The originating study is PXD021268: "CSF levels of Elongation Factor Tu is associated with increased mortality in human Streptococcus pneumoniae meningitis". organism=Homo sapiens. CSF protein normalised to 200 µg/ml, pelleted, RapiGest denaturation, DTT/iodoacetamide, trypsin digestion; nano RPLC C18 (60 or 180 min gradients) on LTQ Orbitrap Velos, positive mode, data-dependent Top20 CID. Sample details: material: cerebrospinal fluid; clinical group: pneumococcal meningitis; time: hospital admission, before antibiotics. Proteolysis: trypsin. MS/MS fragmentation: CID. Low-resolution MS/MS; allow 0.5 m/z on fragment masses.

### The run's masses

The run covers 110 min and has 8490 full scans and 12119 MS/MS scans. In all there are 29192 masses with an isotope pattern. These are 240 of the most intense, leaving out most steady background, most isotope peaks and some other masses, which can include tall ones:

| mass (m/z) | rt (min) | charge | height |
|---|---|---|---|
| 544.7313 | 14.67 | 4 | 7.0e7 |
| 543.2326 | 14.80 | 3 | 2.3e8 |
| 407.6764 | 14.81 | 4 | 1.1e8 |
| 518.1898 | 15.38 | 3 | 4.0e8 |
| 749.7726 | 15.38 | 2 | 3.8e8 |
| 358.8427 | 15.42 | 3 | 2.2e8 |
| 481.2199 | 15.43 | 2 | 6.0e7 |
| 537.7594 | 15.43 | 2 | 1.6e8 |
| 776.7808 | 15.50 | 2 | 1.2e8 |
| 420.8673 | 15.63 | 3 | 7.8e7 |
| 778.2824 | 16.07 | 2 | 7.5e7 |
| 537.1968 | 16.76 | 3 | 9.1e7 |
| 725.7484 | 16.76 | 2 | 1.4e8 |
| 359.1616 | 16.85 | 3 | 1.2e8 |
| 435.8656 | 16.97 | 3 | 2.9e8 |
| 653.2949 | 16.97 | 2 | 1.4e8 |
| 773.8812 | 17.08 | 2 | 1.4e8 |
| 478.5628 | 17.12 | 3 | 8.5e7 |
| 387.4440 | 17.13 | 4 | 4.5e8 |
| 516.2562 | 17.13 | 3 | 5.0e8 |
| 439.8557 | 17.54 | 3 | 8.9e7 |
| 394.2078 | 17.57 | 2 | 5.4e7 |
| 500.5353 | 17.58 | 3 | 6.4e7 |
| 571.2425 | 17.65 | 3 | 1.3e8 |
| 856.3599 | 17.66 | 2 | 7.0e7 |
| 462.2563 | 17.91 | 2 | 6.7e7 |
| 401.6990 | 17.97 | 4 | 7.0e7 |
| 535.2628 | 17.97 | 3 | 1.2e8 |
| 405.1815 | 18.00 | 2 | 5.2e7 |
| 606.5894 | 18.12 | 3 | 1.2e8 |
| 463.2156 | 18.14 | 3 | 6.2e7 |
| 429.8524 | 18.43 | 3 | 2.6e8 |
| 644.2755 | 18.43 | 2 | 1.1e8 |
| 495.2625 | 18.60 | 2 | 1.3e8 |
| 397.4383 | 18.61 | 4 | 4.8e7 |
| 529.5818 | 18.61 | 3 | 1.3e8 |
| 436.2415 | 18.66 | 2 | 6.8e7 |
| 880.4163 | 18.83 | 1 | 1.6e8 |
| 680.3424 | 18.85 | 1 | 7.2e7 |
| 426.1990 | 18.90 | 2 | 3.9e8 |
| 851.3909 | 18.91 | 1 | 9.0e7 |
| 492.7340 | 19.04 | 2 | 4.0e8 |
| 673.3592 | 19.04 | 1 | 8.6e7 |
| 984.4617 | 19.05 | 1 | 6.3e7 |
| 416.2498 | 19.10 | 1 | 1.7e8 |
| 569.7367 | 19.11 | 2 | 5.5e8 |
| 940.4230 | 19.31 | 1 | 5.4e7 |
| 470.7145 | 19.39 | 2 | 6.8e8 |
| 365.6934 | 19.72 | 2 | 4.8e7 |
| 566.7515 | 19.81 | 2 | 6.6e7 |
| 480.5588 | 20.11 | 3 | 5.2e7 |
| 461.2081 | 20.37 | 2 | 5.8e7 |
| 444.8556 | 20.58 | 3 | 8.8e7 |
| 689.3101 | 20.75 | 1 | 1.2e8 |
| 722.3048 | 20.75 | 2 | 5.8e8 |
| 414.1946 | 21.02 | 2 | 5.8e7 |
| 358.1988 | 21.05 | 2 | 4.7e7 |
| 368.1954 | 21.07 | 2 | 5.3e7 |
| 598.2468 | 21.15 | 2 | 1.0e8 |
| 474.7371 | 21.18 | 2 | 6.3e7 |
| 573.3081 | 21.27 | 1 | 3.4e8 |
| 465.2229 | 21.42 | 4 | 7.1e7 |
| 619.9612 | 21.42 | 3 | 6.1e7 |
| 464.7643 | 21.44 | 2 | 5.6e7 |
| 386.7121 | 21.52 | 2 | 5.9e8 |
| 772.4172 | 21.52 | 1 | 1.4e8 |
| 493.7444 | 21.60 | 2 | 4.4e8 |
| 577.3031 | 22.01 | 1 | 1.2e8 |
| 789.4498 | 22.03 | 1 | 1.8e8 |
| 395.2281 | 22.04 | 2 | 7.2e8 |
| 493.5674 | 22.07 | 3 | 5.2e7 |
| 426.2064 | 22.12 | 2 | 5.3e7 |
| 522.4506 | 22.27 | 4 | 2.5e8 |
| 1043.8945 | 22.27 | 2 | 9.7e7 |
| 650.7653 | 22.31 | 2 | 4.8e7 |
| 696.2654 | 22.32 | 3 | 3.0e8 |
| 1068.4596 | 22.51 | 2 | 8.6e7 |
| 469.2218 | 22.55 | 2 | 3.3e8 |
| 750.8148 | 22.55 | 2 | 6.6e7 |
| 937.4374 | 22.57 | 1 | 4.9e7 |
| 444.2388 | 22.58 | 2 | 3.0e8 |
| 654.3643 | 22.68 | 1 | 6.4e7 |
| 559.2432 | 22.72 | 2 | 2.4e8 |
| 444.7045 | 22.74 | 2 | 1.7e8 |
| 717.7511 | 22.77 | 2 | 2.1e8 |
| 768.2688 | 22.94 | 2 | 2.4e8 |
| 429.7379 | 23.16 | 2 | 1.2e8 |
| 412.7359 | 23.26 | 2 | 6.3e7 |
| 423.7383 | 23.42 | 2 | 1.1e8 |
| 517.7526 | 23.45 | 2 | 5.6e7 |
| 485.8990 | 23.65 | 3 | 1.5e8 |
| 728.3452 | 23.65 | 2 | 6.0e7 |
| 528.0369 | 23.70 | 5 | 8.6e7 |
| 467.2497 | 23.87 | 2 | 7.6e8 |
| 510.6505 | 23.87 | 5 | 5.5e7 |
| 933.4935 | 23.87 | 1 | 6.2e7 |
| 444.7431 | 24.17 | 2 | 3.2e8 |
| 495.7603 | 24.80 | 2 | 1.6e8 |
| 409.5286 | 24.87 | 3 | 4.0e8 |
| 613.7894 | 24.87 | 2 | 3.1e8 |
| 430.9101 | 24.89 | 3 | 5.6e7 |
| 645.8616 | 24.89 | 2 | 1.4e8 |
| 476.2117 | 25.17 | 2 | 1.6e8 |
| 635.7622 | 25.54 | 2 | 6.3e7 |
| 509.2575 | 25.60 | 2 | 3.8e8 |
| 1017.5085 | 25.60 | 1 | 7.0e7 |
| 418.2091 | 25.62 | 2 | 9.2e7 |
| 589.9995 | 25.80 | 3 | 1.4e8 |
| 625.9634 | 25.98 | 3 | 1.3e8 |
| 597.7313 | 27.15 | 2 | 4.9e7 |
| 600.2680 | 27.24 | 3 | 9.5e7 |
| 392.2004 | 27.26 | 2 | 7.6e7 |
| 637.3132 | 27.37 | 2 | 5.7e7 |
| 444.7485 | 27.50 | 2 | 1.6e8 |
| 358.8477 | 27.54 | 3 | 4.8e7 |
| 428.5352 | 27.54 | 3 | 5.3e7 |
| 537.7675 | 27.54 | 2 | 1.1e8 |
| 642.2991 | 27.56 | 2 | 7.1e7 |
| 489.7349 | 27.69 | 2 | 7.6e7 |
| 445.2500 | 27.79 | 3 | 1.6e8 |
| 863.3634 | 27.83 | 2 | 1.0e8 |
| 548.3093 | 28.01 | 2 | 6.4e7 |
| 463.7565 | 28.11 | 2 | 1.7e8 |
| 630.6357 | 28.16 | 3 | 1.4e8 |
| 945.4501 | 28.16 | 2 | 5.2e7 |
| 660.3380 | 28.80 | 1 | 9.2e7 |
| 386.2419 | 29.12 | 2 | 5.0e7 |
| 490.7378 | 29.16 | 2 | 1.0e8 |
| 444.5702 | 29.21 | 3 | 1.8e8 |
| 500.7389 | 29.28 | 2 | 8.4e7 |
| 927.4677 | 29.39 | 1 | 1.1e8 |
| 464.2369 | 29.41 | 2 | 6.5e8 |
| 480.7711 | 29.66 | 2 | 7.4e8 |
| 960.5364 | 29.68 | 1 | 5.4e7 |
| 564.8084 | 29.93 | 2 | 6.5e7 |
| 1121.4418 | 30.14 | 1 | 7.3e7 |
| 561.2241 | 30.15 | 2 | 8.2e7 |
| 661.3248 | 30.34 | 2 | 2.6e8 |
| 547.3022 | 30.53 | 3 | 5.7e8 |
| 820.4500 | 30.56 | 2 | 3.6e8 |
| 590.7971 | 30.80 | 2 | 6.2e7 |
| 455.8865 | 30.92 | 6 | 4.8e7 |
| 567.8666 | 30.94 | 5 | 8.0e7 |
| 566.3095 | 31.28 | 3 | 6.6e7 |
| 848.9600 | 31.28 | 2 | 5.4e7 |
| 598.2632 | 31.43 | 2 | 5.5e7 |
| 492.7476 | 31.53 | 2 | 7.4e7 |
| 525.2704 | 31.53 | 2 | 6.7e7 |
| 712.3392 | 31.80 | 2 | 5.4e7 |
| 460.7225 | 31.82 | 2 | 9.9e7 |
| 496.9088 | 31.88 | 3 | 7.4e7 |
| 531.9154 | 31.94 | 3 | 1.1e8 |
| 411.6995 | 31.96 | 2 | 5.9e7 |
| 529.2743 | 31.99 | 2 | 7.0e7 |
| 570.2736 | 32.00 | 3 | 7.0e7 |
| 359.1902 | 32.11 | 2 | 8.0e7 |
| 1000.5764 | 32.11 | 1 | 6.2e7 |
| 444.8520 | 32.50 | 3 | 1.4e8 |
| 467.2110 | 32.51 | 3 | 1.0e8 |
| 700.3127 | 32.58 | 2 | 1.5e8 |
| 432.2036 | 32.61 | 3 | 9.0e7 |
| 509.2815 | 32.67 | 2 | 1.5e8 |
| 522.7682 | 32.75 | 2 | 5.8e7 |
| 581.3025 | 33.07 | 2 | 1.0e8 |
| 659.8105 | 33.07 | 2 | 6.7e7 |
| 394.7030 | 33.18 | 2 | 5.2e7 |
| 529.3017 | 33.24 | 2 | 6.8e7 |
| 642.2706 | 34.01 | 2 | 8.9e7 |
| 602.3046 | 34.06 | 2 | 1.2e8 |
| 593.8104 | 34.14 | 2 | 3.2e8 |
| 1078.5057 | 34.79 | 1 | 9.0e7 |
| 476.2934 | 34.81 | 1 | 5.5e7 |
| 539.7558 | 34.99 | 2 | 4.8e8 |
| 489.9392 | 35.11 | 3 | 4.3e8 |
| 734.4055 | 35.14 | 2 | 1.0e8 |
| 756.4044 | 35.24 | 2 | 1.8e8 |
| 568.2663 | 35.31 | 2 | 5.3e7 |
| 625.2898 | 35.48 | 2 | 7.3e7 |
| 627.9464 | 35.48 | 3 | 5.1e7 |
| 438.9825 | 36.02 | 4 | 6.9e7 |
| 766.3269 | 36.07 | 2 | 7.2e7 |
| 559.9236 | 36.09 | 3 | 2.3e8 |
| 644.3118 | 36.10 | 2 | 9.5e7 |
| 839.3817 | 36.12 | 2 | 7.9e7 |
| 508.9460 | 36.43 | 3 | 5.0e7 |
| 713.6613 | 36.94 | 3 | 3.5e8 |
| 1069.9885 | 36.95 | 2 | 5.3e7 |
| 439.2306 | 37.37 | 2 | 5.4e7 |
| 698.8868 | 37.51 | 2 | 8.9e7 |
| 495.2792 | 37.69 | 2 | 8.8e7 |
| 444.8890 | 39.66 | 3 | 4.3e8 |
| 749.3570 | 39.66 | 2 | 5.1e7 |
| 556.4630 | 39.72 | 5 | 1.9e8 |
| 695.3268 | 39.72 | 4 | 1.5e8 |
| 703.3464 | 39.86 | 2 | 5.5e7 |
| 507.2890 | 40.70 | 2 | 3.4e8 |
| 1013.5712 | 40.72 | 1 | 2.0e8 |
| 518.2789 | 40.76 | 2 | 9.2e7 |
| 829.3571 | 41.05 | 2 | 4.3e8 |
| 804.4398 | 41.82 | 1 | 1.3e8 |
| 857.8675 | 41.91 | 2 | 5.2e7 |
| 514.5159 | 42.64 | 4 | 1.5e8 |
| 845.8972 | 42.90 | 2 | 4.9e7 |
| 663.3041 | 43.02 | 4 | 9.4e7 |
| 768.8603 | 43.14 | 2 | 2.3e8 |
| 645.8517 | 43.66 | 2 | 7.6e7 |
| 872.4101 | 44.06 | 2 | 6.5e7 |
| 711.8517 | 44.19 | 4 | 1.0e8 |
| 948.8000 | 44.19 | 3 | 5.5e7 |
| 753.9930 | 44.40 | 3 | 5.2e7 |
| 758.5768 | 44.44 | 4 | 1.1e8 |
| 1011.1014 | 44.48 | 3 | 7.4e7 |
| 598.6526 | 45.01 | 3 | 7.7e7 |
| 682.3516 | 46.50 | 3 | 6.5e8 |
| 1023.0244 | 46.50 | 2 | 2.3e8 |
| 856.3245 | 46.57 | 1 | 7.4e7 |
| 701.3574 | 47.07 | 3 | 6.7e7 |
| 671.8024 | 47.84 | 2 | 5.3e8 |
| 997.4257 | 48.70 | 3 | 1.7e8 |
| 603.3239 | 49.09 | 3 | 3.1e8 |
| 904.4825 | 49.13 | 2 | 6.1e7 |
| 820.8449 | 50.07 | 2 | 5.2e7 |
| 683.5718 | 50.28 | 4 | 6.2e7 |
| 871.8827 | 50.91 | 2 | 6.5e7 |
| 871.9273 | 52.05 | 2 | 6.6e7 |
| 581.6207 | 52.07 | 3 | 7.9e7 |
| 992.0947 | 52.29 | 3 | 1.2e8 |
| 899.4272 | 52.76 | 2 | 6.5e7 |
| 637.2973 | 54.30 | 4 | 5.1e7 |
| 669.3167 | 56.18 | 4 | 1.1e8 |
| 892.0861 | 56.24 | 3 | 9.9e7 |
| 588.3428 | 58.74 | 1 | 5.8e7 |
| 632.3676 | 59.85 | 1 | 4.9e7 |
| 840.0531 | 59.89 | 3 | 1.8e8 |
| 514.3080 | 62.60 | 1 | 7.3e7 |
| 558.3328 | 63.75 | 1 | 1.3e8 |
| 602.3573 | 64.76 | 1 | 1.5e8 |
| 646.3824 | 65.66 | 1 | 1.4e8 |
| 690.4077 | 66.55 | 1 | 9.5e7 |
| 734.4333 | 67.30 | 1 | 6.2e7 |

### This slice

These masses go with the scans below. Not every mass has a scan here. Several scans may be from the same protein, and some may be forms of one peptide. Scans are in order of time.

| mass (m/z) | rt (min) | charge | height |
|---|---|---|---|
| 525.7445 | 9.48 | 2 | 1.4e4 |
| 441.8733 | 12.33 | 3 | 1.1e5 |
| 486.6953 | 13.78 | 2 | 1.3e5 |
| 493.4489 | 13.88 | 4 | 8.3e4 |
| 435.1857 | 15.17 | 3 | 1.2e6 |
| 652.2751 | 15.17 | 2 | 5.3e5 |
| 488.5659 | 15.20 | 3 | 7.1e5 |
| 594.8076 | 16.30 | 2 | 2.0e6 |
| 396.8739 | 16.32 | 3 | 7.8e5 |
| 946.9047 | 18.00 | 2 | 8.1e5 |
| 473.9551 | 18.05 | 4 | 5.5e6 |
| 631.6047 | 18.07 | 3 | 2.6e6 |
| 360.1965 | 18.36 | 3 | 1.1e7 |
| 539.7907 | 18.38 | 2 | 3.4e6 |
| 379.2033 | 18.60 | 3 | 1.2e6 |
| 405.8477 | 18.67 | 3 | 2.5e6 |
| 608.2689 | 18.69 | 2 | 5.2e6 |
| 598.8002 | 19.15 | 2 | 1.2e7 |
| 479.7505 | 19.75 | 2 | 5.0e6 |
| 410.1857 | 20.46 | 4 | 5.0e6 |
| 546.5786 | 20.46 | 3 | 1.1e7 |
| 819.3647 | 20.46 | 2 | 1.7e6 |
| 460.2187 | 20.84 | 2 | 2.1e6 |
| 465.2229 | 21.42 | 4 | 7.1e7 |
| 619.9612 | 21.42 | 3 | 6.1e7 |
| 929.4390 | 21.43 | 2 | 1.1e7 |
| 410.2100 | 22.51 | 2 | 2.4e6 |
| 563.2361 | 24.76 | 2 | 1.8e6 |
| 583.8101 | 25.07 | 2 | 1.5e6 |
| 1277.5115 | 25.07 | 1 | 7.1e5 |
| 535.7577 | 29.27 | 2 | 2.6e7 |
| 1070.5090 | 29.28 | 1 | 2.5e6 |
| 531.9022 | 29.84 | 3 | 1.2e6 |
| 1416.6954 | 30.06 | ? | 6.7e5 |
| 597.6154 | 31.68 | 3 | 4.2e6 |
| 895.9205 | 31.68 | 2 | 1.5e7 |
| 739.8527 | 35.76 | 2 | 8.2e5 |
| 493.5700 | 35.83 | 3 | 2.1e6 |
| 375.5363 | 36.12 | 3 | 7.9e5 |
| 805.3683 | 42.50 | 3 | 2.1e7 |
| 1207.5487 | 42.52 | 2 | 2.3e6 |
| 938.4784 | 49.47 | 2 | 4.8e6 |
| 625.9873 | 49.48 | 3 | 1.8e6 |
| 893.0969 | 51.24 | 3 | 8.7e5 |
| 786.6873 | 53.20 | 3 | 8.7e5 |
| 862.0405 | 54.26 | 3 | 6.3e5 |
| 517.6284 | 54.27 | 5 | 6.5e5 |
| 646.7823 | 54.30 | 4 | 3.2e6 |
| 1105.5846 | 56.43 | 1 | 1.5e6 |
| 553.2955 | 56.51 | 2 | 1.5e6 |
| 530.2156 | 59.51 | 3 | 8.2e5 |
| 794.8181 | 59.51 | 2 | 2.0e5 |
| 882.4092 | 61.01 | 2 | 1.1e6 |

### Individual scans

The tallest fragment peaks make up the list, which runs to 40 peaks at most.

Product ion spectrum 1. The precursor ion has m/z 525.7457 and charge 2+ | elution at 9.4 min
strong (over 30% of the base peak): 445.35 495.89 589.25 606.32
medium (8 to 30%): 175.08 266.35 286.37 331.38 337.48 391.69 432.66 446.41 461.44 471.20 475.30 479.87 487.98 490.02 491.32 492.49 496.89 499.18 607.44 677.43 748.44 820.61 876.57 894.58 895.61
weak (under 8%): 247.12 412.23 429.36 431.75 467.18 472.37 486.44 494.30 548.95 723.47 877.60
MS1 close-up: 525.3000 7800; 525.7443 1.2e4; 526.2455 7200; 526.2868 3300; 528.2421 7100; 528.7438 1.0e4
Candidates:
1. RGNYDAAQR: 99%
Labelled peaks: 175.08 (y1) | 445.35 (y4) | 446.41 (y4 isotope) | 491.32 (b4) | 589.25 (b5-NH3) | 606.32 (b5) | 607.44 (b5 isotope) | 677.43 (b6) | 723.47 (y6) | 748.44 (b7) | 876.57 (b8) | 877.60 (b8 isotope) | 894.58 (y8)

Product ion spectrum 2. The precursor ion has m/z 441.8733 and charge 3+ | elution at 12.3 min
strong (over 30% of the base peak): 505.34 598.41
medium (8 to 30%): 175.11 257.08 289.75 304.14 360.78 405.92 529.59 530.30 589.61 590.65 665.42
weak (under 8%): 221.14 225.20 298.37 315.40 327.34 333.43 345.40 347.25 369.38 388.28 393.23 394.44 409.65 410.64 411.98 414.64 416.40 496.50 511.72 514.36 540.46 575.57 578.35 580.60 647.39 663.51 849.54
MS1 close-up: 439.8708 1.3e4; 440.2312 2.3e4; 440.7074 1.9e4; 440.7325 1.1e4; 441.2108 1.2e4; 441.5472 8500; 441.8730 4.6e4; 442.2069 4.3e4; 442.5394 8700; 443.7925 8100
Candidates:
1. KWC[+57.0215]ALSHHER: 99%
Labelled peaks: 175.11 (y1) | 221.14 (y3++) | 304.14 (y2) | 315.40 (b2) | 333.43 (y5++) | 505.34 (y8++) | 575.57 (b9++) | 578.35 (y4) | 589.61 (y9-H2O++) | 598.41 (y9++) | 647.39 (y5-H2O) | 665.42 (y5) | 849.54 (y7)

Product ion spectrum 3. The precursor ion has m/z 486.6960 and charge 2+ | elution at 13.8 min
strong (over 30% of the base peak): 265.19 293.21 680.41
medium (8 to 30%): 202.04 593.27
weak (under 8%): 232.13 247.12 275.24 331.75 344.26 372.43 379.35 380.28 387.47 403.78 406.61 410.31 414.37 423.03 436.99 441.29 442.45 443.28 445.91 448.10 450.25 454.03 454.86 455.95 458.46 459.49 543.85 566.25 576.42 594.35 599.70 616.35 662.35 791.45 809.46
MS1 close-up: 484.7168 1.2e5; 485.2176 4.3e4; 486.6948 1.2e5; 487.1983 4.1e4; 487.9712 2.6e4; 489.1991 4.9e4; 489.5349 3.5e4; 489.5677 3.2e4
Candidates:
1. YESDVM[+15.9949]GR: 99%
Labelled peaks: 232.13 (y2) | 265.19 (a2) | 275.24 (b2-H2O) | 293.21 (b2) | 379.35 (y3) | 380.28 (b3) | 593.27 (y5) | 662.35 (y6-H2O) | 680.41 (y6) | 791.45 (y7-H2O) | 809.46 (y7)

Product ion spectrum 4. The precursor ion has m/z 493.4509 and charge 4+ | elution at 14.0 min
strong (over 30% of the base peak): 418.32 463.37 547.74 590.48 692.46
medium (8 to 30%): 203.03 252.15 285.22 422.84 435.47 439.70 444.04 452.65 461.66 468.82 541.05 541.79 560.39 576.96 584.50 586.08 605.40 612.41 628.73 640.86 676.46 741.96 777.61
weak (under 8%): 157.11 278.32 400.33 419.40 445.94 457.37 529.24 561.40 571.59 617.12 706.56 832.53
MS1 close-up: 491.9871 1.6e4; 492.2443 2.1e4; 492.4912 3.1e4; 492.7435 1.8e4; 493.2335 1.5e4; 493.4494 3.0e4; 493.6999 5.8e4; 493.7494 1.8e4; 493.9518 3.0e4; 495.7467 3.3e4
Candidates:
1. SDGAPASDSKPGSSEAAPSSK with a calcium ion in place of two protons (+37.947 Da) (unlocalised): 40%
Labelled peaks: 203.03 (b2) | 418.32 (y4) | 419.40 (y4 isotope) | 468.82 (b10-H2O++) | 547.74 (y17+++) | 560.39 (y6) | 561.40 (y6 isotope) | 571.59 (y18+++) | 590.48 (y19+++) | 617.12 (y13++) | 628.73 (y20+++) | 706.56 (b15++) | 741.96 (b16++) | 777.61 (b17++)

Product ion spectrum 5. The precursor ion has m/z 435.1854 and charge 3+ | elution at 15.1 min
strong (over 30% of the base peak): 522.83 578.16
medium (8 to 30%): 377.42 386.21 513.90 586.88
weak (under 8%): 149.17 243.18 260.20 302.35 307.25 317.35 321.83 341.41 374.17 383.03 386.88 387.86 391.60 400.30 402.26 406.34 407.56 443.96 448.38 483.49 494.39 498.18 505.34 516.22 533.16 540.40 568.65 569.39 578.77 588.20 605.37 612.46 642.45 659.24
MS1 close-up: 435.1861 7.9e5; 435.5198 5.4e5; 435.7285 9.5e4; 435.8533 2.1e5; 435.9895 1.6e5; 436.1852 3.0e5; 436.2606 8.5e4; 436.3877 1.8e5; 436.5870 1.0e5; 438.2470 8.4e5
Candidates:
1. MQGTDEHVVC[+57.0215]K: 99%
Labelled peaks: 243.18 (b2-NH3) | 260.20 (b2) | 307.25 (y2) | 321.83 (y5++) | 377.42 (y6-H2O++) | 386.21 (y6++) | 406.34 (y3) | 505.34 (y4) | 513.90 (y9-H2O++) | 522.83 (y9++) | 533.16 (b5) | 586.88 (y10++)

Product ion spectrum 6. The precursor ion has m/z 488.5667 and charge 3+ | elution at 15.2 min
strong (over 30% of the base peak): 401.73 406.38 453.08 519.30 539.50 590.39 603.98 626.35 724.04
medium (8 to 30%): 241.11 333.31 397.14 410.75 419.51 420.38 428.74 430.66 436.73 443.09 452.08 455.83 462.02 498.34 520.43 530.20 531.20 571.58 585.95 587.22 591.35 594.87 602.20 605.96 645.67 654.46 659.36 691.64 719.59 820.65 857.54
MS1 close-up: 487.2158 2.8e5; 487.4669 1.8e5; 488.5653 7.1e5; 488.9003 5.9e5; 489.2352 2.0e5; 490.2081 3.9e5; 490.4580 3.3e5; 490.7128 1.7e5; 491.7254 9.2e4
Candidates:
1. QEEEKTEALTSAK: 99%
Labelled peaks: 241.11 (b2-NH3) | 406.38 (y4) | 410.75 (y8++) | 498.34 (b4-H2O) | 519.30 (y5) | 520.43 (y5 isotope) | 539.50 (y10++) | 571.58 (b10-H2O++) | 590.39 (y6) | 591.35 (y6 isotope) | 603.98 (y11++) | 626.35 (b5-H2O) | 659.36 (b12++ or y12-H2O++) | 719.59 (y7) | 820.65 (y8)

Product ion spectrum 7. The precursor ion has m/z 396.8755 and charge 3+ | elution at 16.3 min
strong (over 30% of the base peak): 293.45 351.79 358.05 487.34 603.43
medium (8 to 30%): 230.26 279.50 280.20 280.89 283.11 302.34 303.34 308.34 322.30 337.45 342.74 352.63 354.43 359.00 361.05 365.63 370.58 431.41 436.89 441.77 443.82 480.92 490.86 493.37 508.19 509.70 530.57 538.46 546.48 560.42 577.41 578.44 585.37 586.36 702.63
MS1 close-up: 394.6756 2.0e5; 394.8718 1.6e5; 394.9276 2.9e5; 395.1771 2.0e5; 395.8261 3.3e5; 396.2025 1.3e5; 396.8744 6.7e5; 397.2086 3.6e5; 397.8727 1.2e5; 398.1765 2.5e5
Candidates:
1. KC[+57.0215]VVVGDGAVGK: 99%
Labelled peaks: 293.45 (y7-H2O++ or b5++) | 302.34 (y7++) | 303.34 (y3) | 322.30 (b6++) | 351.79 (y8++) | 431.41 (y5) | 443.82 (b9++) | 487.34 (b4) | 493.37 (b10++) | 546.48 (y6) | 586.36 (b5 or y7-NH3) | 603.43 (y7)

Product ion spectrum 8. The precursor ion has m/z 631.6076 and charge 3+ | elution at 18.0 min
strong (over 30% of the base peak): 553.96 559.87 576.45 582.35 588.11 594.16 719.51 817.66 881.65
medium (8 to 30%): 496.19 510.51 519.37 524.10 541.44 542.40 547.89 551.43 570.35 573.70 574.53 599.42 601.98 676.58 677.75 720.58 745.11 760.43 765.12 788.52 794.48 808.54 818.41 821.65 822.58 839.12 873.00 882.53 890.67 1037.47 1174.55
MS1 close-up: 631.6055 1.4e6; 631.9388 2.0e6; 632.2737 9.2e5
Candidates:
1. TDTSHHDQDHPTFNKI: 99%
Labelled peaks: 510.51 (b9-H2O++) | 519.37 (b9++) | 542.40 (b5) | 559.87 (y14+++) | 588.11 (b10++ or b15+++) | 676.58 (y11++) | 719.51 (y6) | 720.58 (y6 isotope) | 745.11 (y12++) | 760.43 (b13++) | 788.52 (y13++) | 794.48 (b7) | 808.54 (b14-H2O++) | 817.66 (b14++) | 839.12 (y14++) | 881.65 (b15++) | 1037.47 (b9) | 1174.55 (b10)

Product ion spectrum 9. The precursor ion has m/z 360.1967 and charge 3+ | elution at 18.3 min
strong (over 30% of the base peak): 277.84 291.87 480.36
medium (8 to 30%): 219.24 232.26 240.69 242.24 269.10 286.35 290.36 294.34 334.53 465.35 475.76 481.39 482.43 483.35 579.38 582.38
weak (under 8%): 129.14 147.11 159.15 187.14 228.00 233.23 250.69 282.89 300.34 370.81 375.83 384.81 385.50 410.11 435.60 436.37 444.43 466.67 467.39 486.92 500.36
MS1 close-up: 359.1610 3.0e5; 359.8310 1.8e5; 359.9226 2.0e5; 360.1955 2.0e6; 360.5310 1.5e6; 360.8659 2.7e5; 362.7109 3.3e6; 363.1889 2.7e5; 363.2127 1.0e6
Candidates:
1. KKGADVWFK: 99%
Labelled peaks: 147.11 (y1) | 159.15 (imm(W)) | 240.69 (y3++) | 250.69 (b5++) | 286.35 (a3) | 290.36 (y4++) | 294.34 (y2) | 300.34 (b6++) | 475.76 (y8++) | 480.36 (y3) | 481.39 (y3 isotope) | 483.35 (b5-NH3) | 500.36 (b5) | 579.38 (y4) | 582.38 (b6-NH3)

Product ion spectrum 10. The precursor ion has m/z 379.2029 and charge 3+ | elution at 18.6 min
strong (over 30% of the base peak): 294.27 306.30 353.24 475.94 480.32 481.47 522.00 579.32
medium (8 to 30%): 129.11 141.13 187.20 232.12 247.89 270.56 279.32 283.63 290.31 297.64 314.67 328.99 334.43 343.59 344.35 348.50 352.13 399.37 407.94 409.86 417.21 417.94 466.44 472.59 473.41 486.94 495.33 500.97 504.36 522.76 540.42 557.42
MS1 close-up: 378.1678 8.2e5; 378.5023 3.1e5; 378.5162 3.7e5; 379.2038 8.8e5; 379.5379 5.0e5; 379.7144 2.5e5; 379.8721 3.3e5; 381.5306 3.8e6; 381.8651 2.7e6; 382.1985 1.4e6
Candidates:
1. [+57.0215]-KKGADVWFK: 35%
2. KK[+57.0215]GADVWFK: 15%
3. KKGAD[+57.0215]VWFK: 10%
4. K[+57.0215]KGADVWFK: 10%
The fragments leave the site open.
Labelled peaks under the best match: 279.32 (b5++) | 290.31 (y4++) | 294.27 (y2) | 328.99 (b6++) | 353.24 (b3-H2O) | 475.94 (y8++) | 480.32 (y3) | 481.47 (y3 isotope) | 495.33 (b8++) | 557.42 (b5) | 579.32 (y4)

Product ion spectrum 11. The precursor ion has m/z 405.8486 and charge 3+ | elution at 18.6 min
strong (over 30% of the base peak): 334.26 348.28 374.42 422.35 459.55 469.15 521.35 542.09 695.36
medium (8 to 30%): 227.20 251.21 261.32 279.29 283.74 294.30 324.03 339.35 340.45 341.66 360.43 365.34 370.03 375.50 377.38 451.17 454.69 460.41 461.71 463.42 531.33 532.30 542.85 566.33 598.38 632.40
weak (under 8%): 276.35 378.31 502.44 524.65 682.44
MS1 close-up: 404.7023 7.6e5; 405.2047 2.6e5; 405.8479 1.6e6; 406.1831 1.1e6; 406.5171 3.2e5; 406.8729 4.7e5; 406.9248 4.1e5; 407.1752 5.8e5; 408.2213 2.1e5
Candidates:
1. SHEDPEVQFK: 99%
Labelled peaks: 261.32 (y4++) | 276.35 (y2-H2O) | 283.74 (b5++) | 294.30 (y2) | 339.35 (b6-H2O++) | 348.28 (b6++) | 374.42 (y6++) | 422.35 (y3) | 461.71 (b8++) | 469.15 (b4) | 521.35 (y4) | 566.33 (b5) | 695.36 (b6)

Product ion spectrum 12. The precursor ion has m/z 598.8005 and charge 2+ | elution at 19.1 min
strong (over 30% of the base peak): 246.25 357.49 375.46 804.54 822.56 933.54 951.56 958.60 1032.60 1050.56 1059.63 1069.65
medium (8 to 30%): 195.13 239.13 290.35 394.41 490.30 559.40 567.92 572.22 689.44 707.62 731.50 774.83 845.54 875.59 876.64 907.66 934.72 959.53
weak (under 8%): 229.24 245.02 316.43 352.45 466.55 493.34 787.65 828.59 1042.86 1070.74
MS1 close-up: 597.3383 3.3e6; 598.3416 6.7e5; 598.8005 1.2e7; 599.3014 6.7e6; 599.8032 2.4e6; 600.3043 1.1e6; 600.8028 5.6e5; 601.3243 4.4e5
Candidates:
1. HTLNQIDEVK: 99%
Labelled peaks: 229.24 (y2-NH3) | 239.13 (b2) | 246.25 (y2) | 352.45 (b3) | 375.46 (y3) | 490.30 (y4) | 689.44 (b6-H2O) | 731.50 (y6) | 804.54 (b7-H2O) | 822.56 (b7) | 828.59 (y7-NH3) | 845.54 (y7) | 933.54 (b8-H2O) | 934.72 (b8-H2O isotope) | 951.56 (b8) | 958.60 (y8) | 959.53 (y8 isotope) | 1032.60 (b9-H2O) | 1050.56 (b9) | 1059.63 (y9)

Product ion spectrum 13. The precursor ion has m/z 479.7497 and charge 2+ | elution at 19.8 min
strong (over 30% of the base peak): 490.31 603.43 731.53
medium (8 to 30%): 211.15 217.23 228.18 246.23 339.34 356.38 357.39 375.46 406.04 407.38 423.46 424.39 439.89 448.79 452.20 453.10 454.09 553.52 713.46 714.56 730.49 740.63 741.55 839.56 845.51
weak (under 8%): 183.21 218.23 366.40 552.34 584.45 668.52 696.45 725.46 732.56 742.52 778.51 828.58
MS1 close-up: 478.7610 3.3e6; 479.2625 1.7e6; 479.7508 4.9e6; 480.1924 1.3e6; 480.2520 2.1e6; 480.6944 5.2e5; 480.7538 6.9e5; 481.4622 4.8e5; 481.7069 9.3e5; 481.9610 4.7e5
Against scan 12, the neutral mass is about 238.10 Da lighter. Recurring here: that scan's y2, y4, y6 and y7. Moved by the same mass: scan 12's b7 to 584.45 (b5 here), b8 to 713.46 (b6 here).
Candidates:
1. LNQIDEVK: 99%
Labelled peaks: 211.15 (b2-NH3) | 228.18 (b2) | 246.23 (y2) | 339.34 (b3-NH3) | 356.38 (b3) | 366.40 (y6++) | 423.46 (y7++) | 490.31 (y4) | 584.45 (b5) | 603.43 (y5) | 696.45 (b6-NH3) | 713.46 (b6) | 731.53 (y6) | 732.56 (y6 isotope) | 828.58 (y7-NH3) | 845.51 (y7)

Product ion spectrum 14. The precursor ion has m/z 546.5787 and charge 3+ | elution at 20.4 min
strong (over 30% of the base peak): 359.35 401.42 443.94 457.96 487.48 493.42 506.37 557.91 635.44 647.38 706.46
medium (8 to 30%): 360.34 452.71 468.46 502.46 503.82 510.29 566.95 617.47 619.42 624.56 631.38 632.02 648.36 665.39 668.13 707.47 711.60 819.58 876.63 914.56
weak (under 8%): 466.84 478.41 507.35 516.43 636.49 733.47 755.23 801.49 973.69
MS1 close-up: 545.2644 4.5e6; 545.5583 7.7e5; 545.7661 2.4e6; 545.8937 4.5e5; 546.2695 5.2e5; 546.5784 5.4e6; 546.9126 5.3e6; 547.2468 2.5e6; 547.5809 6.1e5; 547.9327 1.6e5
Candidates:
1. ESSSHHPGIAEFPSR: 99%
Labelled peaks: 359.35 (y3) | 360.34 (y3 isotope) | 401.42 (b8-H2O++ or y7-H2O++) | 457.96 (b9-H2O++) | 466.84 (b9++) | 478.41 (y9-H2O++) | 487.48 (y9++) | 493.42 (b10-H2O++) | 502.46 (b10++) | 503.82 (y14+++) | 506.37 (y4) | 507.35 (y4 isotope) | 510.29 (b5-H2O) | 557.91 (b11-H2O++) | 566.95 (b11++) | 617.47 (y5-H2O) | 624.56 (y11++) | 631.38 (b12-H2O++) | 635.44 (y5) | 636.49 (y5 isotope) | 647.38 (b6-H2O) | 648.36 (b6-H2O isotope) | 665.39 (b6) | 668.13 (y12++) | 706.46 (y6) | 707.47 (y6 isotope) | 711.60 (y13++) | 755.23 (y14++) | 819.58 (y7) | 876.63 (y8) | 914.56 (b9-H2O) | 973.69 (y9)

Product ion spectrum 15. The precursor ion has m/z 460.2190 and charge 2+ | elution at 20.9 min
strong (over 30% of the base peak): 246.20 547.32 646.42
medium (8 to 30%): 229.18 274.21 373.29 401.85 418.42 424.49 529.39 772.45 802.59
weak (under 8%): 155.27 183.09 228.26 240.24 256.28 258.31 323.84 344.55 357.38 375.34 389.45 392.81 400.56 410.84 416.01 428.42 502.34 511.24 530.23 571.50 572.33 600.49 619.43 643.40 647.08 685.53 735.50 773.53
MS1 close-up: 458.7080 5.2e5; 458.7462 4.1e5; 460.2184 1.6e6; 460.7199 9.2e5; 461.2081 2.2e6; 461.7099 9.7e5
Candidates:
1. C[+57.0215]LVEKGDV: 99%
Labelled peaks: 246.20 (a2) | 256.28 (b2-H2O) | 274.21 (b2) | 323.84 (y6++) | 373.29 (b3) | 401.85 (b7++) | 418.42 (y4) | 502.34 (b4) | 529.39 (y5-H2O) | 547.32 (y5) | 646.42 (y6) | 802.59 (b7)

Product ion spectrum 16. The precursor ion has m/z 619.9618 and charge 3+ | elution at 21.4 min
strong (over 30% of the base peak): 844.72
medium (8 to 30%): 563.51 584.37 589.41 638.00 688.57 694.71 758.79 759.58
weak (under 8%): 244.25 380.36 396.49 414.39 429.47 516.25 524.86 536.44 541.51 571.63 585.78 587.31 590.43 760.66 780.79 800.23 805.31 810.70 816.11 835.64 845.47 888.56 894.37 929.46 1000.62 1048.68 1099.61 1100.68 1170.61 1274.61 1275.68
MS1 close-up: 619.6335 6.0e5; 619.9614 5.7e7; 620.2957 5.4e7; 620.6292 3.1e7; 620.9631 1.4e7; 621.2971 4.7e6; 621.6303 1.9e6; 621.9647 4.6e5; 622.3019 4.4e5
Candidates:
1. AVGDKLPEC[+57.0215]EAVC[+57.0215]GKPK: 99%
Labelled peaks: 244.25 (y2) | 380.36 (y7++) | 429.47 (y4) | 524.86 (y9++) | 541.51 (b10-H2O++) | 563.51 (y15+++) | 584.37 (b6) | 585.78 (b11++) | 589.41 (y5) | 590.43 (y5 isotope) | 638.00 (y11++) | 688.57 (y6) | 694.71 (y12++) | 758.79 (y13++) | 810.70 (b8) | 816.11 (y14++) | 835.64 (y15-H2O++) | 844.72 (y15++) | 888.56 (y8) | 894.37 (y16++) | 1048.68 (y9) | 1099.61 (b10) | 1100.68 (b10 isotope) | 1170.61 (b11) | 1274.61 (y11) | 1275.68 (y11 isotope)

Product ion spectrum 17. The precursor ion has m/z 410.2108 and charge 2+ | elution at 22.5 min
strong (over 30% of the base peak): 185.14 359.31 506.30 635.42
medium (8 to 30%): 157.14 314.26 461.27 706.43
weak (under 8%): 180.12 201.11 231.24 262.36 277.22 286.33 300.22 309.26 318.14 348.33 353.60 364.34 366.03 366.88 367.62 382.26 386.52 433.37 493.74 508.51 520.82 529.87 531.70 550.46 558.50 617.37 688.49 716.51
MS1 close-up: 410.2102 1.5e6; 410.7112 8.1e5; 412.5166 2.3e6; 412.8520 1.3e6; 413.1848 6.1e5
Relative to scan 14, the neutral mass is about 818.31 Da lighter. The peaks in common include scan 14's y3, y4, y5 and y6.
Candidates:
1. IAEFPSR: 99%
Labelled peaks: 157.14 (y1-H2O or a2) | 185.14 (b2) | 309.26 (y5-H2O++) | 314.26 (b3) | 318.14 (y5++) | 359.31 (y3) | 433.37 (a4) | 461.27 (b4) | 506.30 (y4) | 635.42 (y5) | 706.43 (y6)

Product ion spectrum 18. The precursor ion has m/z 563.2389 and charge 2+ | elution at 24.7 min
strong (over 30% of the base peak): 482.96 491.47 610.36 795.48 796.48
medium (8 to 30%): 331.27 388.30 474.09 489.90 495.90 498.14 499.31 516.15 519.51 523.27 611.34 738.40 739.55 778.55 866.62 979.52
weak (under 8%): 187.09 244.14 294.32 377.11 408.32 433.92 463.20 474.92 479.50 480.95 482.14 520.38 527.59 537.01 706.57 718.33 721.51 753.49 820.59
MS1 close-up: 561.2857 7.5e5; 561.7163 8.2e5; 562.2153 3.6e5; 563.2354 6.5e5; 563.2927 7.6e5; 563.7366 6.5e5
Candidates:
1. SGWGQSDNFK: 99%
Labelled peaks: 294.32 (y2) | 331.27 (b3) | 388.30 (b4) | 408.32 (y3) | 491.47 (y8++) | 499.31 (b5-NH3) | 523.27 (y4) | 610.36 (y5) | 611.34 (y5 isotope) | 718.33 (b7) | 721.51 (y6-NH3) | 738.40 (y6) | 739.55 (y6 isotope) | 795.48 (y7) | 796.48 (y7 isotope) | 979.52 (b9)

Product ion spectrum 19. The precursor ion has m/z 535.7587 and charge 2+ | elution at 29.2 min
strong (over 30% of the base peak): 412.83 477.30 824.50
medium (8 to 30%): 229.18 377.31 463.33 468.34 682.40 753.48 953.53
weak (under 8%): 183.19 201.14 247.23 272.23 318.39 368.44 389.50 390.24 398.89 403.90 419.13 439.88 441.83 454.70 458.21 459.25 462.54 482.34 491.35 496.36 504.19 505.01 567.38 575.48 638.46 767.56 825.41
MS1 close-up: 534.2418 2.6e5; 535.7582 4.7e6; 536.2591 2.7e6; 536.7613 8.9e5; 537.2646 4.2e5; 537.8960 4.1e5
Candidates:
1. RGPGGAWAAEV: 99%
Labelled peaks: 229.18 (y2-H2O) | 247.23 (y2) | 318.39 (y3) | 377.31 (b8++) | 412.83 (b9++) | 468.34 (a6 or b10-H2O++) | 477.30 (b10++) | 496.36 (b6) | 682.40 (b7) | 753.48 (b8) | 824.50 (b9) | 825.41 (b9 isotope) | 953.53 (b10)

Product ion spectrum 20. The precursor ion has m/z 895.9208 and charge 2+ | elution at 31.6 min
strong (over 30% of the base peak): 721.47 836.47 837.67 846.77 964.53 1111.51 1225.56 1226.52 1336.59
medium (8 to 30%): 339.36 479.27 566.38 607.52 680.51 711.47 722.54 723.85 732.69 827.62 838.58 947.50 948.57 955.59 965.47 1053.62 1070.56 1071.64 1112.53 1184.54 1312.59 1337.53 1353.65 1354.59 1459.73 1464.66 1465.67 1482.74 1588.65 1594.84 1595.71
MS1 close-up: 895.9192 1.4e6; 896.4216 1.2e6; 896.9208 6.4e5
Candidates:
1. VPLQQNFQDNQFQGK: 99%
Labelled peaks: 479.27 (y4) | 566.38 (b5) | 607.52 (y5) | 680.51 (b6) | 721.47 (y6) | 722.54 (y6 isotope) | 827.62 (b7) | 836.47 (y7) | 846.77 (y14++) | 947.50 (y8-NH3) | 948.57 (y8-NH3 isotope) | 955.59 (b8) | 964.53 (y8) | 965.47 (y8 isotope) | 1053.62 (b9-NH3) | 1070.56 (b9) | 1071.64 (b9 isotope) | 1111.51 (y9) | 1112.53 (y9 isotope) | 1184.54 (b10) | 1225.56 (y10) | 1226.52 (y10 isotope) | 1312.59 (b11) | 1353.65 (y11) | 1354.59 (y11 isotope) | 1459.73 (b12) | 1464.66 (y12-NH3) | 1465.67 (y12-NH3 isotope) | 1594.84 (y13) | 1595.71 (y13 isotope)

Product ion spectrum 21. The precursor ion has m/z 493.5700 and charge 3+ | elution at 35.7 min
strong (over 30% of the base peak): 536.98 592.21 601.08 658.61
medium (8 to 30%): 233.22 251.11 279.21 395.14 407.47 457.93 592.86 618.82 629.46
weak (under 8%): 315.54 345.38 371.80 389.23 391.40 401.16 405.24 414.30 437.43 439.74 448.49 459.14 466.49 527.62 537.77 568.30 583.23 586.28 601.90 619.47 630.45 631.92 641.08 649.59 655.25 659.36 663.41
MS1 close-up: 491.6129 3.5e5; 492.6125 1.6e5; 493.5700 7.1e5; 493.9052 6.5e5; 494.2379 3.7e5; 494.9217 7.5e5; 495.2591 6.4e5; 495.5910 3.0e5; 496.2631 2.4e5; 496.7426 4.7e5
Candidates:
1. YDQSATALHFLGR: 99%
Labelled peaks: 251.11 (a2) | 279.21 (b2) | 345.38 (y3) | 371.80 (y6++) | 389.23 (b3-H2O) | 407.47 (y7++) | 457.93 (y8++) | 536.98 (y10++) | 601.08 (y11++) | 629.46 (y5) | 630.45 (y5 isotope) | 658.61 (y12++)

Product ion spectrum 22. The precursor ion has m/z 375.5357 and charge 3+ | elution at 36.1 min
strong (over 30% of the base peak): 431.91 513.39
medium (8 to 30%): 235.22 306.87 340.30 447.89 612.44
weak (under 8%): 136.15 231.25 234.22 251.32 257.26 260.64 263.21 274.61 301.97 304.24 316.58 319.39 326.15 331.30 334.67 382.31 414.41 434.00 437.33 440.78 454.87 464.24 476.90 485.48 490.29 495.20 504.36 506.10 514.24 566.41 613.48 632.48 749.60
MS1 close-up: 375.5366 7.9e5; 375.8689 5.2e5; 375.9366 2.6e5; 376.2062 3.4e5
Candidates:
1. VYIHPFHLV: 99%
Labelled peaks: 136.15 (imm(Y)) | 235.22 (a2) | 263.21 (b2) | 306.87 (y5++) | 431.91 (y7++) | 447.89 (b7++) | 513.39 (b4 or y8++) | 612.44 (y5) | 613.48 (y5 isotope)

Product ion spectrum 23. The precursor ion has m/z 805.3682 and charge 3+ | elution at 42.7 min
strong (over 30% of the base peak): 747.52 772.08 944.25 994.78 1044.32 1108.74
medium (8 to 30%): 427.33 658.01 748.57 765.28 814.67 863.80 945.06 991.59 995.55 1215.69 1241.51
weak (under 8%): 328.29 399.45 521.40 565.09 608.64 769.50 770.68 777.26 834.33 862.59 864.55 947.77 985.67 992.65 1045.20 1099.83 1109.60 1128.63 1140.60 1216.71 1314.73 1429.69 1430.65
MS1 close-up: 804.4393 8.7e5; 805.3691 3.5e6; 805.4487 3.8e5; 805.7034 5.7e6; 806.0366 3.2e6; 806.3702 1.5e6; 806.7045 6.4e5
Candidates:
1. TPEVTC[+57.0215]VVVDVSHEDPEVQFK: 99%
Labelled peaks: 328.29 (b3) | 427.33 (b4) | 521.40 (y4) | 565.09 (y9++) | 608.64 (y10++) | 658.01 (y11++) | 747.52 (y6) | 748.57 (y6 isotope) | 765.28 (y13++) | 769.50 (b7-H2O) | 772.08 (y20+++) | 777.26 (b14++) | 814.67 (y14++) | 862.59 (y7) | 863.80 (y15++) | 944.25 (y16++) | 947.77 (b17++) | 985.67 (b9) | 991.59 (y8) | 992.65 (y8 isotope) | 994.78 (y17++) | 1044.32 (y18++) | 1099.83 (y19-H2O++) | 1108.74 (y19++) | 1128.63 (y9) | 1215.69 (y10) | 1216.71 (y10 isotope) | 1314.73 (y11) | 1429.69 (y12) | 1430.65 (y12 isotope)

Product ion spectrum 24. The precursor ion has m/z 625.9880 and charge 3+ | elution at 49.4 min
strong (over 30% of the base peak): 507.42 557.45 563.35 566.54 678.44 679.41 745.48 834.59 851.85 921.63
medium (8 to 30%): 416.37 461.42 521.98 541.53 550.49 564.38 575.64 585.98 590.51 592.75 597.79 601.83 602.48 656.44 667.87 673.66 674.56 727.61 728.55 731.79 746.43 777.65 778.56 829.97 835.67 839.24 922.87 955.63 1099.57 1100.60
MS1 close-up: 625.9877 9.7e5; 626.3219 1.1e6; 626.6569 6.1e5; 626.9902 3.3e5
Candidates:
1. VTLTC[+57.0215]VAPLSGVDFQLR: 99%
Labelled peaks: 416.37 (y3) | 461.42 (y8++) | 521.98 (b10++) | 541.53 (b11-H2O++) | 550.49 (b11++) | 557.45 (b5-H2O or y10-H2O++) | 563.35 (y4) | 564.38 (y4 isotope) | 566.54 (y10++) | 601.83 (y11++) | 656.44 (b6-H2O) | 678.44 (y5) | 679.41 (y5 isotope) | 731.79 (y13++) | 745.48 (b7) | 746.43 (b7 isotope) | 777.65 (y6) | 778.56 (y6 isotope) | 834.59 (y7) | 835.67 (y7 isotope) | 851.85 (b16++) | 921.63 (y8) | 955.63 (b9) | 1099.57 (b11) | 1100.60 (b11 isotope)

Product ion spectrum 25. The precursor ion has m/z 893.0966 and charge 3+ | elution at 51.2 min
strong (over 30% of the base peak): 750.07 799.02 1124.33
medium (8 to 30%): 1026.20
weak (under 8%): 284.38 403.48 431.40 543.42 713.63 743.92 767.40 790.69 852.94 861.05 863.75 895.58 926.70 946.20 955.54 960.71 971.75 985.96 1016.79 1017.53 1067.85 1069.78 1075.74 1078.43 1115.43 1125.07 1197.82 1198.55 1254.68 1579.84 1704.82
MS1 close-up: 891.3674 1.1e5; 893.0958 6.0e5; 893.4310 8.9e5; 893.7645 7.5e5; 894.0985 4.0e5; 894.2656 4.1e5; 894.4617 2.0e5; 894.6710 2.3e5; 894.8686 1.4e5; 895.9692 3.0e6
Candidates:
1. GLLFPVC[+57.0215]TPLPVEGELC[+57.0215]HDPASRL: 99%
Labelled peaks: 431.40 (b4) | 543.42 (y5) | 750.07 (y20+++) | 790.69 (y14++) | 799.02 (y21+++) | 946.20 (y17++) | 955.54 (y8) | 1026.20 (y18++) | 1075.74 (y19++) | 1124.33 (y20++) | 1254.68 (y11) | 1579.84 (y14)

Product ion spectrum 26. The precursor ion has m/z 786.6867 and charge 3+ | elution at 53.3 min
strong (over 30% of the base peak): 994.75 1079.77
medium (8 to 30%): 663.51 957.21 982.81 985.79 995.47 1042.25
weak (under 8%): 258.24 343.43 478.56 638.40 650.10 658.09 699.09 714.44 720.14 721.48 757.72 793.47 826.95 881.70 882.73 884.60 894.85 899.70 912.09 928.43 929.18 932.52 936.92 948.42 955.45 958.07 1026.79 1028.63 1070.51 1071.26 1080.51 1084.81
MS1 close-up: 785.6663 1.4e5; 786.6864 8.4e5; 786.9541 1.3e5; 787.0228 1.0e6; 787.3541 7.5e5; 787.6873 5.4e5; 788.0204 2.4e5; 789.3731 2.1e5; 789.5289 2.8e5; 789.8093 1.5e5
Candidates:
1. SLGLPENHIVFPVPIDQC[+57.0215]IDG with a calcium ion in place of two protons (+37.947 Da) (unlocalised): 40%
Labelled peaks: 258.24 (b3) | 881.70 (y15++) | 955.45 (y8) | 985.79 (y17-H2O++ or y17-NH3++) | 994.75 (y17++) | 1042.25 (y18-H2O++) | 1079.77 (y19++) | 1084.81 (b19++)

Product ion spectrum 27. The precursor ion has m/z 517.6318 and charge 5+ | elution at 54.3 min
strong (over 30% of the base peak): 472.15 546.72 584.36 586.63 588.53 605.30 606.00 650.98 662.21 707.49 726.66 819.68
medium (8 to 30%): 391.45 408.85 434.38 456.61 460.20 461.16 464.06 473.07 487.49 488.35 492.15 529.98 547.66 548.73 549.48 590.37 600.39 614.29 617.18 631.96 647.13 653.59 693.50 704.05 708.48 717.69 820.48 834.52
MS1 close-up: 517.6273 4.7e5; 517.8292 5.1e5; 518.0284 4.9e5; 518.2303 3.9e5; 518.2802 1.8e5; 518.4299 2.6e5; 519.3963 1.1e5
Candidates:
1. SM[+15.9949]GGKEDLIWELLNQAQEHFGK + a potassium ion in place of a proton (+37.956 Da) (site open): 90%
Labelled peaks: 408.85 (y7++ or b8-H2O++) | 460.20 (b5-NH3) | 488.35 (y4) | 529.98 (y9++) | 546.72 (y13+++) | 584.36 (y14+++) | 617.18 (y5) | 650.98 (b11++) | 707.49 (b12++) | 726.66 (y12++) | 819.68 (y13++) | 834.52 (b8)

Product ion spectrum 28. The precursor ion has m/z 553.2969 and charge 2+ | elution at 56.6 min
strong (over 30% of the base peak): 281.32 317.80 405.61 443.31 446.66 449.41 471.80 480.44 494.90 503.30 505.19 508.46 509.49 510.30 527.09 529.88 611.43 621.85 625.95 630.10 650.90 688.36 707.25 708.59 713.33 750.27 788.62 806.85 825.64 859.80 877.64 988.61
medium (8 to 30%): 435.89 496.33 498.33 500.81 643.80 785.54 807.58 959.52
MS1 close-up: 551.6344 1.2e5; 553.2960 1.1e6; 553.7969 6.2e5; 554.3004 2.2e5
Candidates:
1. DIAPTLTLYV: 99%
Labelled peaks: 281.32 (y2) | 498.33 (b5) | 611.43 (b6) | 807.58 (b8-H2O) | 825.64 (b8) | 877.64 (y8) | 988.61 (b9)

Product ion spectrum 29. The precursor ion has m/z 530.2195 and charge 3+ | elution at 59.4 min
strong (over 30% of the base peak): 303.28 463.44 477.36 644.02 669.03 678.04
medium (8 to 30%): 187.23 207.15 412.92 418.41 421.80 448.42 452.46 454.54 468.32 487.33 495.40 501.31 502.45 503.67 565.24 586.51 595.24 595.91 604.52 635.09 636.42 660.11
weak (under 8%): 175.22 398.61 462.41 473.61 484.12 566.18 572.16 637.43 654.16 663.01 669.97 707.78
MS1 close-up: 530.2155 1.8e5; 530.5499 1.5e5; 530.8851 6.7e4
Candidates:
1. SFFSFLGEAFDGAR and a potassium ion in place of a proton (+37.956 Da), position not fixed by the fragments: 90%
Labelled peaks: 175.22 (y1) | 207.15 (a2) | 303.28 (y3) | 418.41 (y4) | 468.32 (b8-H2O++) | 477.36 (b8++) | 487.33 (y9++) | 565.24 (y5) | 566.18 (y5 isotope) | 586.51 (b10++) | 604.52 (y11++) | 635.09 (b11-H2O++) | 636.42 (y6) | 637.43 (y6 isotope) | 644.02 (b11++) | 669.03 (y12-H2O++) | 678.04 (y12++) | 707.78 (b13++)

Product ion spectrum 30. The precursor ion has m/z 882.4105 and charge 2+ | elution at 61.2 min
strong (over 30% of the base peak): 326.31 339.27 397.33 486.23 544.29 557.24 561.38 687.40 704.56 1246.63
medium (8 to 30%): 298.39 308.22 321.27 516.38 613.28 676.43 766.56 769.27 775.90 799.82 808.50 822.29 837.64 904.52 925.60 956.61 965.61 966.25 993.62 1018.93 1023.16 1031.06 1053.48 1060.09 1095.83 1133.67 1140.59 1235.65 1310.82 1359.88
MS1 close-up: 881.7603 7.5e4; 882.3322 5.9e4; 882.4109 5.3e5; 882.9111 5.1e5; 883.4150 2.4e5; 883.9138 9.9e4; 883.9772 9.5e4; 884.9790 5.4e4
Candidates:
1. FESELSDPVELLVAES: 60%
Labelled peaks: 808.50 (b7) | 956.61 (y9) | 1133.67 (b10) | 1246.63 (b11) | 1359.88 (b12)

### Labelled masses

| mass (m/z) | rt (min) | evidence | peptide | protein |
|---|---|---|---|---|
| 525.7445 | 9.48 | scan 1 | RGNYDAAQR | SAA4 |
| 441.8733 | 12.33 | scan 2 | KWC[+57.0215]ALSHHER | TF |
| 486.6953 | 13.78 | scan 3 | YESDVM[+15.9949]GR | A2M |
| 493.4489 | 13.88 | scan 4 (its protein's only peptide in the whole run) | SDGAPASDSKPGSSEAAPSSK with a calcium ion in place of two protons (+37.947 Da) (unlocalised) (only a guess) | BASP1, if the peptide is right (rests on one peptide) |
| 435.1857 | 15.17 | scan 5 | MQGTDEHVVC[+57.0215]K | IGHM |
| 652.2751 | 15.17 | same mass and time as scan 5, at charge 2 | MQGTDEHVVC[+57.0215]K | IGHM |
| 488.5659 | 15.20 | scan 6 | QEEEKTEALTSAK | GSN |
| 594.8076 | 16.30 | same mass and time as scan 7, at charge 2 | KC[+57.0215]VVVGDGAVGK | CDC42 (or a close relative) |
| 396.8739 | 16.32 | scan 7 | KC[+57.0215]VVVGDGAVGK | CDC42 (or a close relative) |
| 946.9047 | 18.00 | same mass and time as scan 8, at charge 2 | TDTSHHDQDHPTFNKI | SERPINA1 |
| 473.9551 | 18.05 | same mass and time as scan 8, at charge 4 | TDTSHHDQDHPTFNKI | SERPINA1 |
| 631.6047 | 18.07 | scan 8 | TDTSHHDQDHPTFNKI | SERPINA1 |
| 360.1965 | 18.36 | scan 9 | KKGADVWFK | S100A8 |
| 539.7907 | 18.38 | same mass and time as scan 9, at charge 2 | KKGADVWFK | S100A8 |
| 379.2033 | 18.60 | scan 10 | [+57.0215]-KKGADVWFK (only a guess) | S100A8, if the peptide is right |
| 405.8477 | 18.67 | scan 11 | SHEDPEVQFK | IGHG3 |
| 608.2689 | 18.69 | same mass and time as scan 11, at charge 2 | SHEDPEVQFK | IGHG3 |
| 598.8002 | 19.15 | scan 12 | HTLNQIDEVK | AHSG |
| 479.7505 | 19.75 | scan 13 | LNQIDEVK | AHSG |
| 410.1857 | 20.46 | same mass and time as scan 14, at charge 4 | ESSSHHPGIAEFPSR | FGA |
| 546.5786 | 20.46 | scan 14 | ESSSHHPGIAEFPSR | FGA |
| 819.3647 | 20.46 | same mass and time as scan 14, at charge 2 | ESSSHHPGIAEFPSR | FGA |
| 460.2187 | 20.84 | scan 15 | C[+57.0215]LVEKGDV | TF |
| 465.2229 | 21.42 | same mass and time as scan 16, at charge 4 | AVGDKLPEC[+57.0215]EAVC[+57.0215]GKPK | HP (or a close relative) |
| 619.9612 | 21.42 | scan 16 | AVGDKLPEC[+57.0215]EAVC[+57.0215]GKPK | HP (or a close relative) |
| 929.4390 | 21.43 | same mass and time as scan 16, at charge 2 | AVGDKLPEC[+57.0215]EAVC[+57.0215]GKPK | HP (or a close relative) |
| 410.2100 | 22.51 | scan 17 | IAEFPSR | FGA |
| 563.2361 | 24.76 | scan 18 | SGWGQSDNFK | HPR |
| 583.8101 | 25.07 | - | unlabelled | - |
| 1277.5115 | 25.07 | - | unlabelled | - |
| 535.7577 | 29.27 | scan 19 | RGPGGAWAAEV | SAA1 (or a close relative) |
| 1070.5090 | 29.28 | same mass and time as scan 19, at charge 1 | RGPGGAWAAEV | SAA1 (or a close relative) |
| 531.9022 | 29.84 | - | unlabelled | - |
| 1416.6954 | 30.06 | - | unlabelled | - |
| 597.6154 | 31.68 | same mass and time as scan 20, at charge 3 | VPLQQNFQDNQFQGK | LCN2 |
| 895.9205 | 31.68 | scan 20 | VPLQQNFQDNQFQGK | LCN2 |
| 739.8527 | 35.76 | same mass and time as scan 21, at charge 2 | YDQSATALHFLGR | AGT |
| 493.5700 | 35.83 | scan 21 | YDQSATALHFLGR | AGT |
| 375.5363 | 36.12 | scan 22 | VYIHPFHLV | AGT |
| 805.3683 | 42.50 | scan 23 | TPEVTC[+57.0215]VVVDVSHEDPEVQFK | IGHG3 |
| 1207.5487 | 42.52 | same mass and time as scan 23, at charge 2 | TPEVTC[+57.0215]VVVDVSHEDPEVQFK | IGHG3 |
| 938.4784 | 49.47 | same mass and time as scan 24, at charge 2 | VTLTC[+57.0215]VAPLSGVDFQLR | A1BG |
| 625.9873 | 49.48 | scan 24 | VTLTC[+57.0215]VAPLSGVDFQLR | A1BG |
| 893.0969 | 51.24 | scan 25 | GLLFPVC[+57.0215]TPLPVEGELC[+57.0215]HDPASRL | DKK3 |
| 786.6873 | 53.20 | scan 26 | SLGLPENHIVFPVPIDQC[+57.0215]IDG with a calcium ion in place of two protons (+37.947 Da) (unlocalised) (only a guess) | LCN2, if the peptide is right |
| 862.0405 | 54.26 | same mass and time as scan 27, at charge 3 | SM[+15.9949]GGKEDLIWELLNQAQEHFGK with a potassium ion in place of a proton (+37.956 Da); the site is not settled | TF |
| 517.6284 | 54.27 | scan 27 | SM[+15.9949]GGKEDLIWELLNQAQEHFGK with a potassium ion in place of a proton (+37.956 Da); the site is not settled | TF |
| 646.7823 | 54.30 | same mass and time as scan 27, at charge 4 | SM[+15.9949]GGKEDLIWELLNQAQEHFGK and a potassium ion in place of a proton (+37.956 Da), position not fixed by the fragments | TF |
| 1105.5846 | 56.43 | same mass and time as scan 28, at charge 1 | DIAPTLTLYV | HP (or a close relative) |
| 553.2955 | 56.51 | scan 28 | DIAPTLTLYV | HP (or a close relative) |
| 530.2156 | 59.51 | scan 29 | SFFSFLGEAFDGAR + a potassium ion in place of a proton (+37.956 Da) (site open) | SAA1 (or a close relative) |
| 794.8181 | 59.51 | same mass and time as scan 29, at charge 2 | SFFSFLGEAFDGAR and a potassium ion in place of a proton (+37.956 Da), position not fixed by the fragments | SAA1 (or a close relative) |
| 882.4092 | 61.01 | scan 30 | FESELSDPVELLVAES (uncertain) | A1BG, if the peptide is right |

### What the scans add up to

- Scans 2, 15 and 27: 3 peptides of Serotransferrin (TF, P02787). These scans cover residues 274-295, 362-371 and 542-549 of its 698 residues.
- Scans 11 and 23: 2 peptides of Immunoglobulin heavy constant gamma 3 (IGHG3, P01860). These scans cover residues 186-206 of its 446 residues.
- Scans 12 and 13: 2 peptides of Alpha-2-HS-glycoprotein (AHSG, P02765). These scans cover residues 58-67 of its 367 residues.
- Scans 14 and 17: 2 peptides of Fibrinogen alpha chain (FGA, P02671). These scans cover residues 559-573 of its 866 residues.
- Scans 16 and 28: 2 peptides of Haptoglobin (HP, P00738). These scans cover residues 137-153 and 216-225 of its 406 residues. Each could also come from a close relative.
- Scans 19 and 29: 2 peptides of Serum amyloid A-1 protein (SAA1, P0DJI8). These scans cover residues 20-33 and 65-75 of its 122 residues. Each could also come from a close relative.
- Scans 21 and 22: 2 peptides of Angiotensinogen (AGT, P01019). These scans cover residues 27-35 and 456-468 of its 476 residues.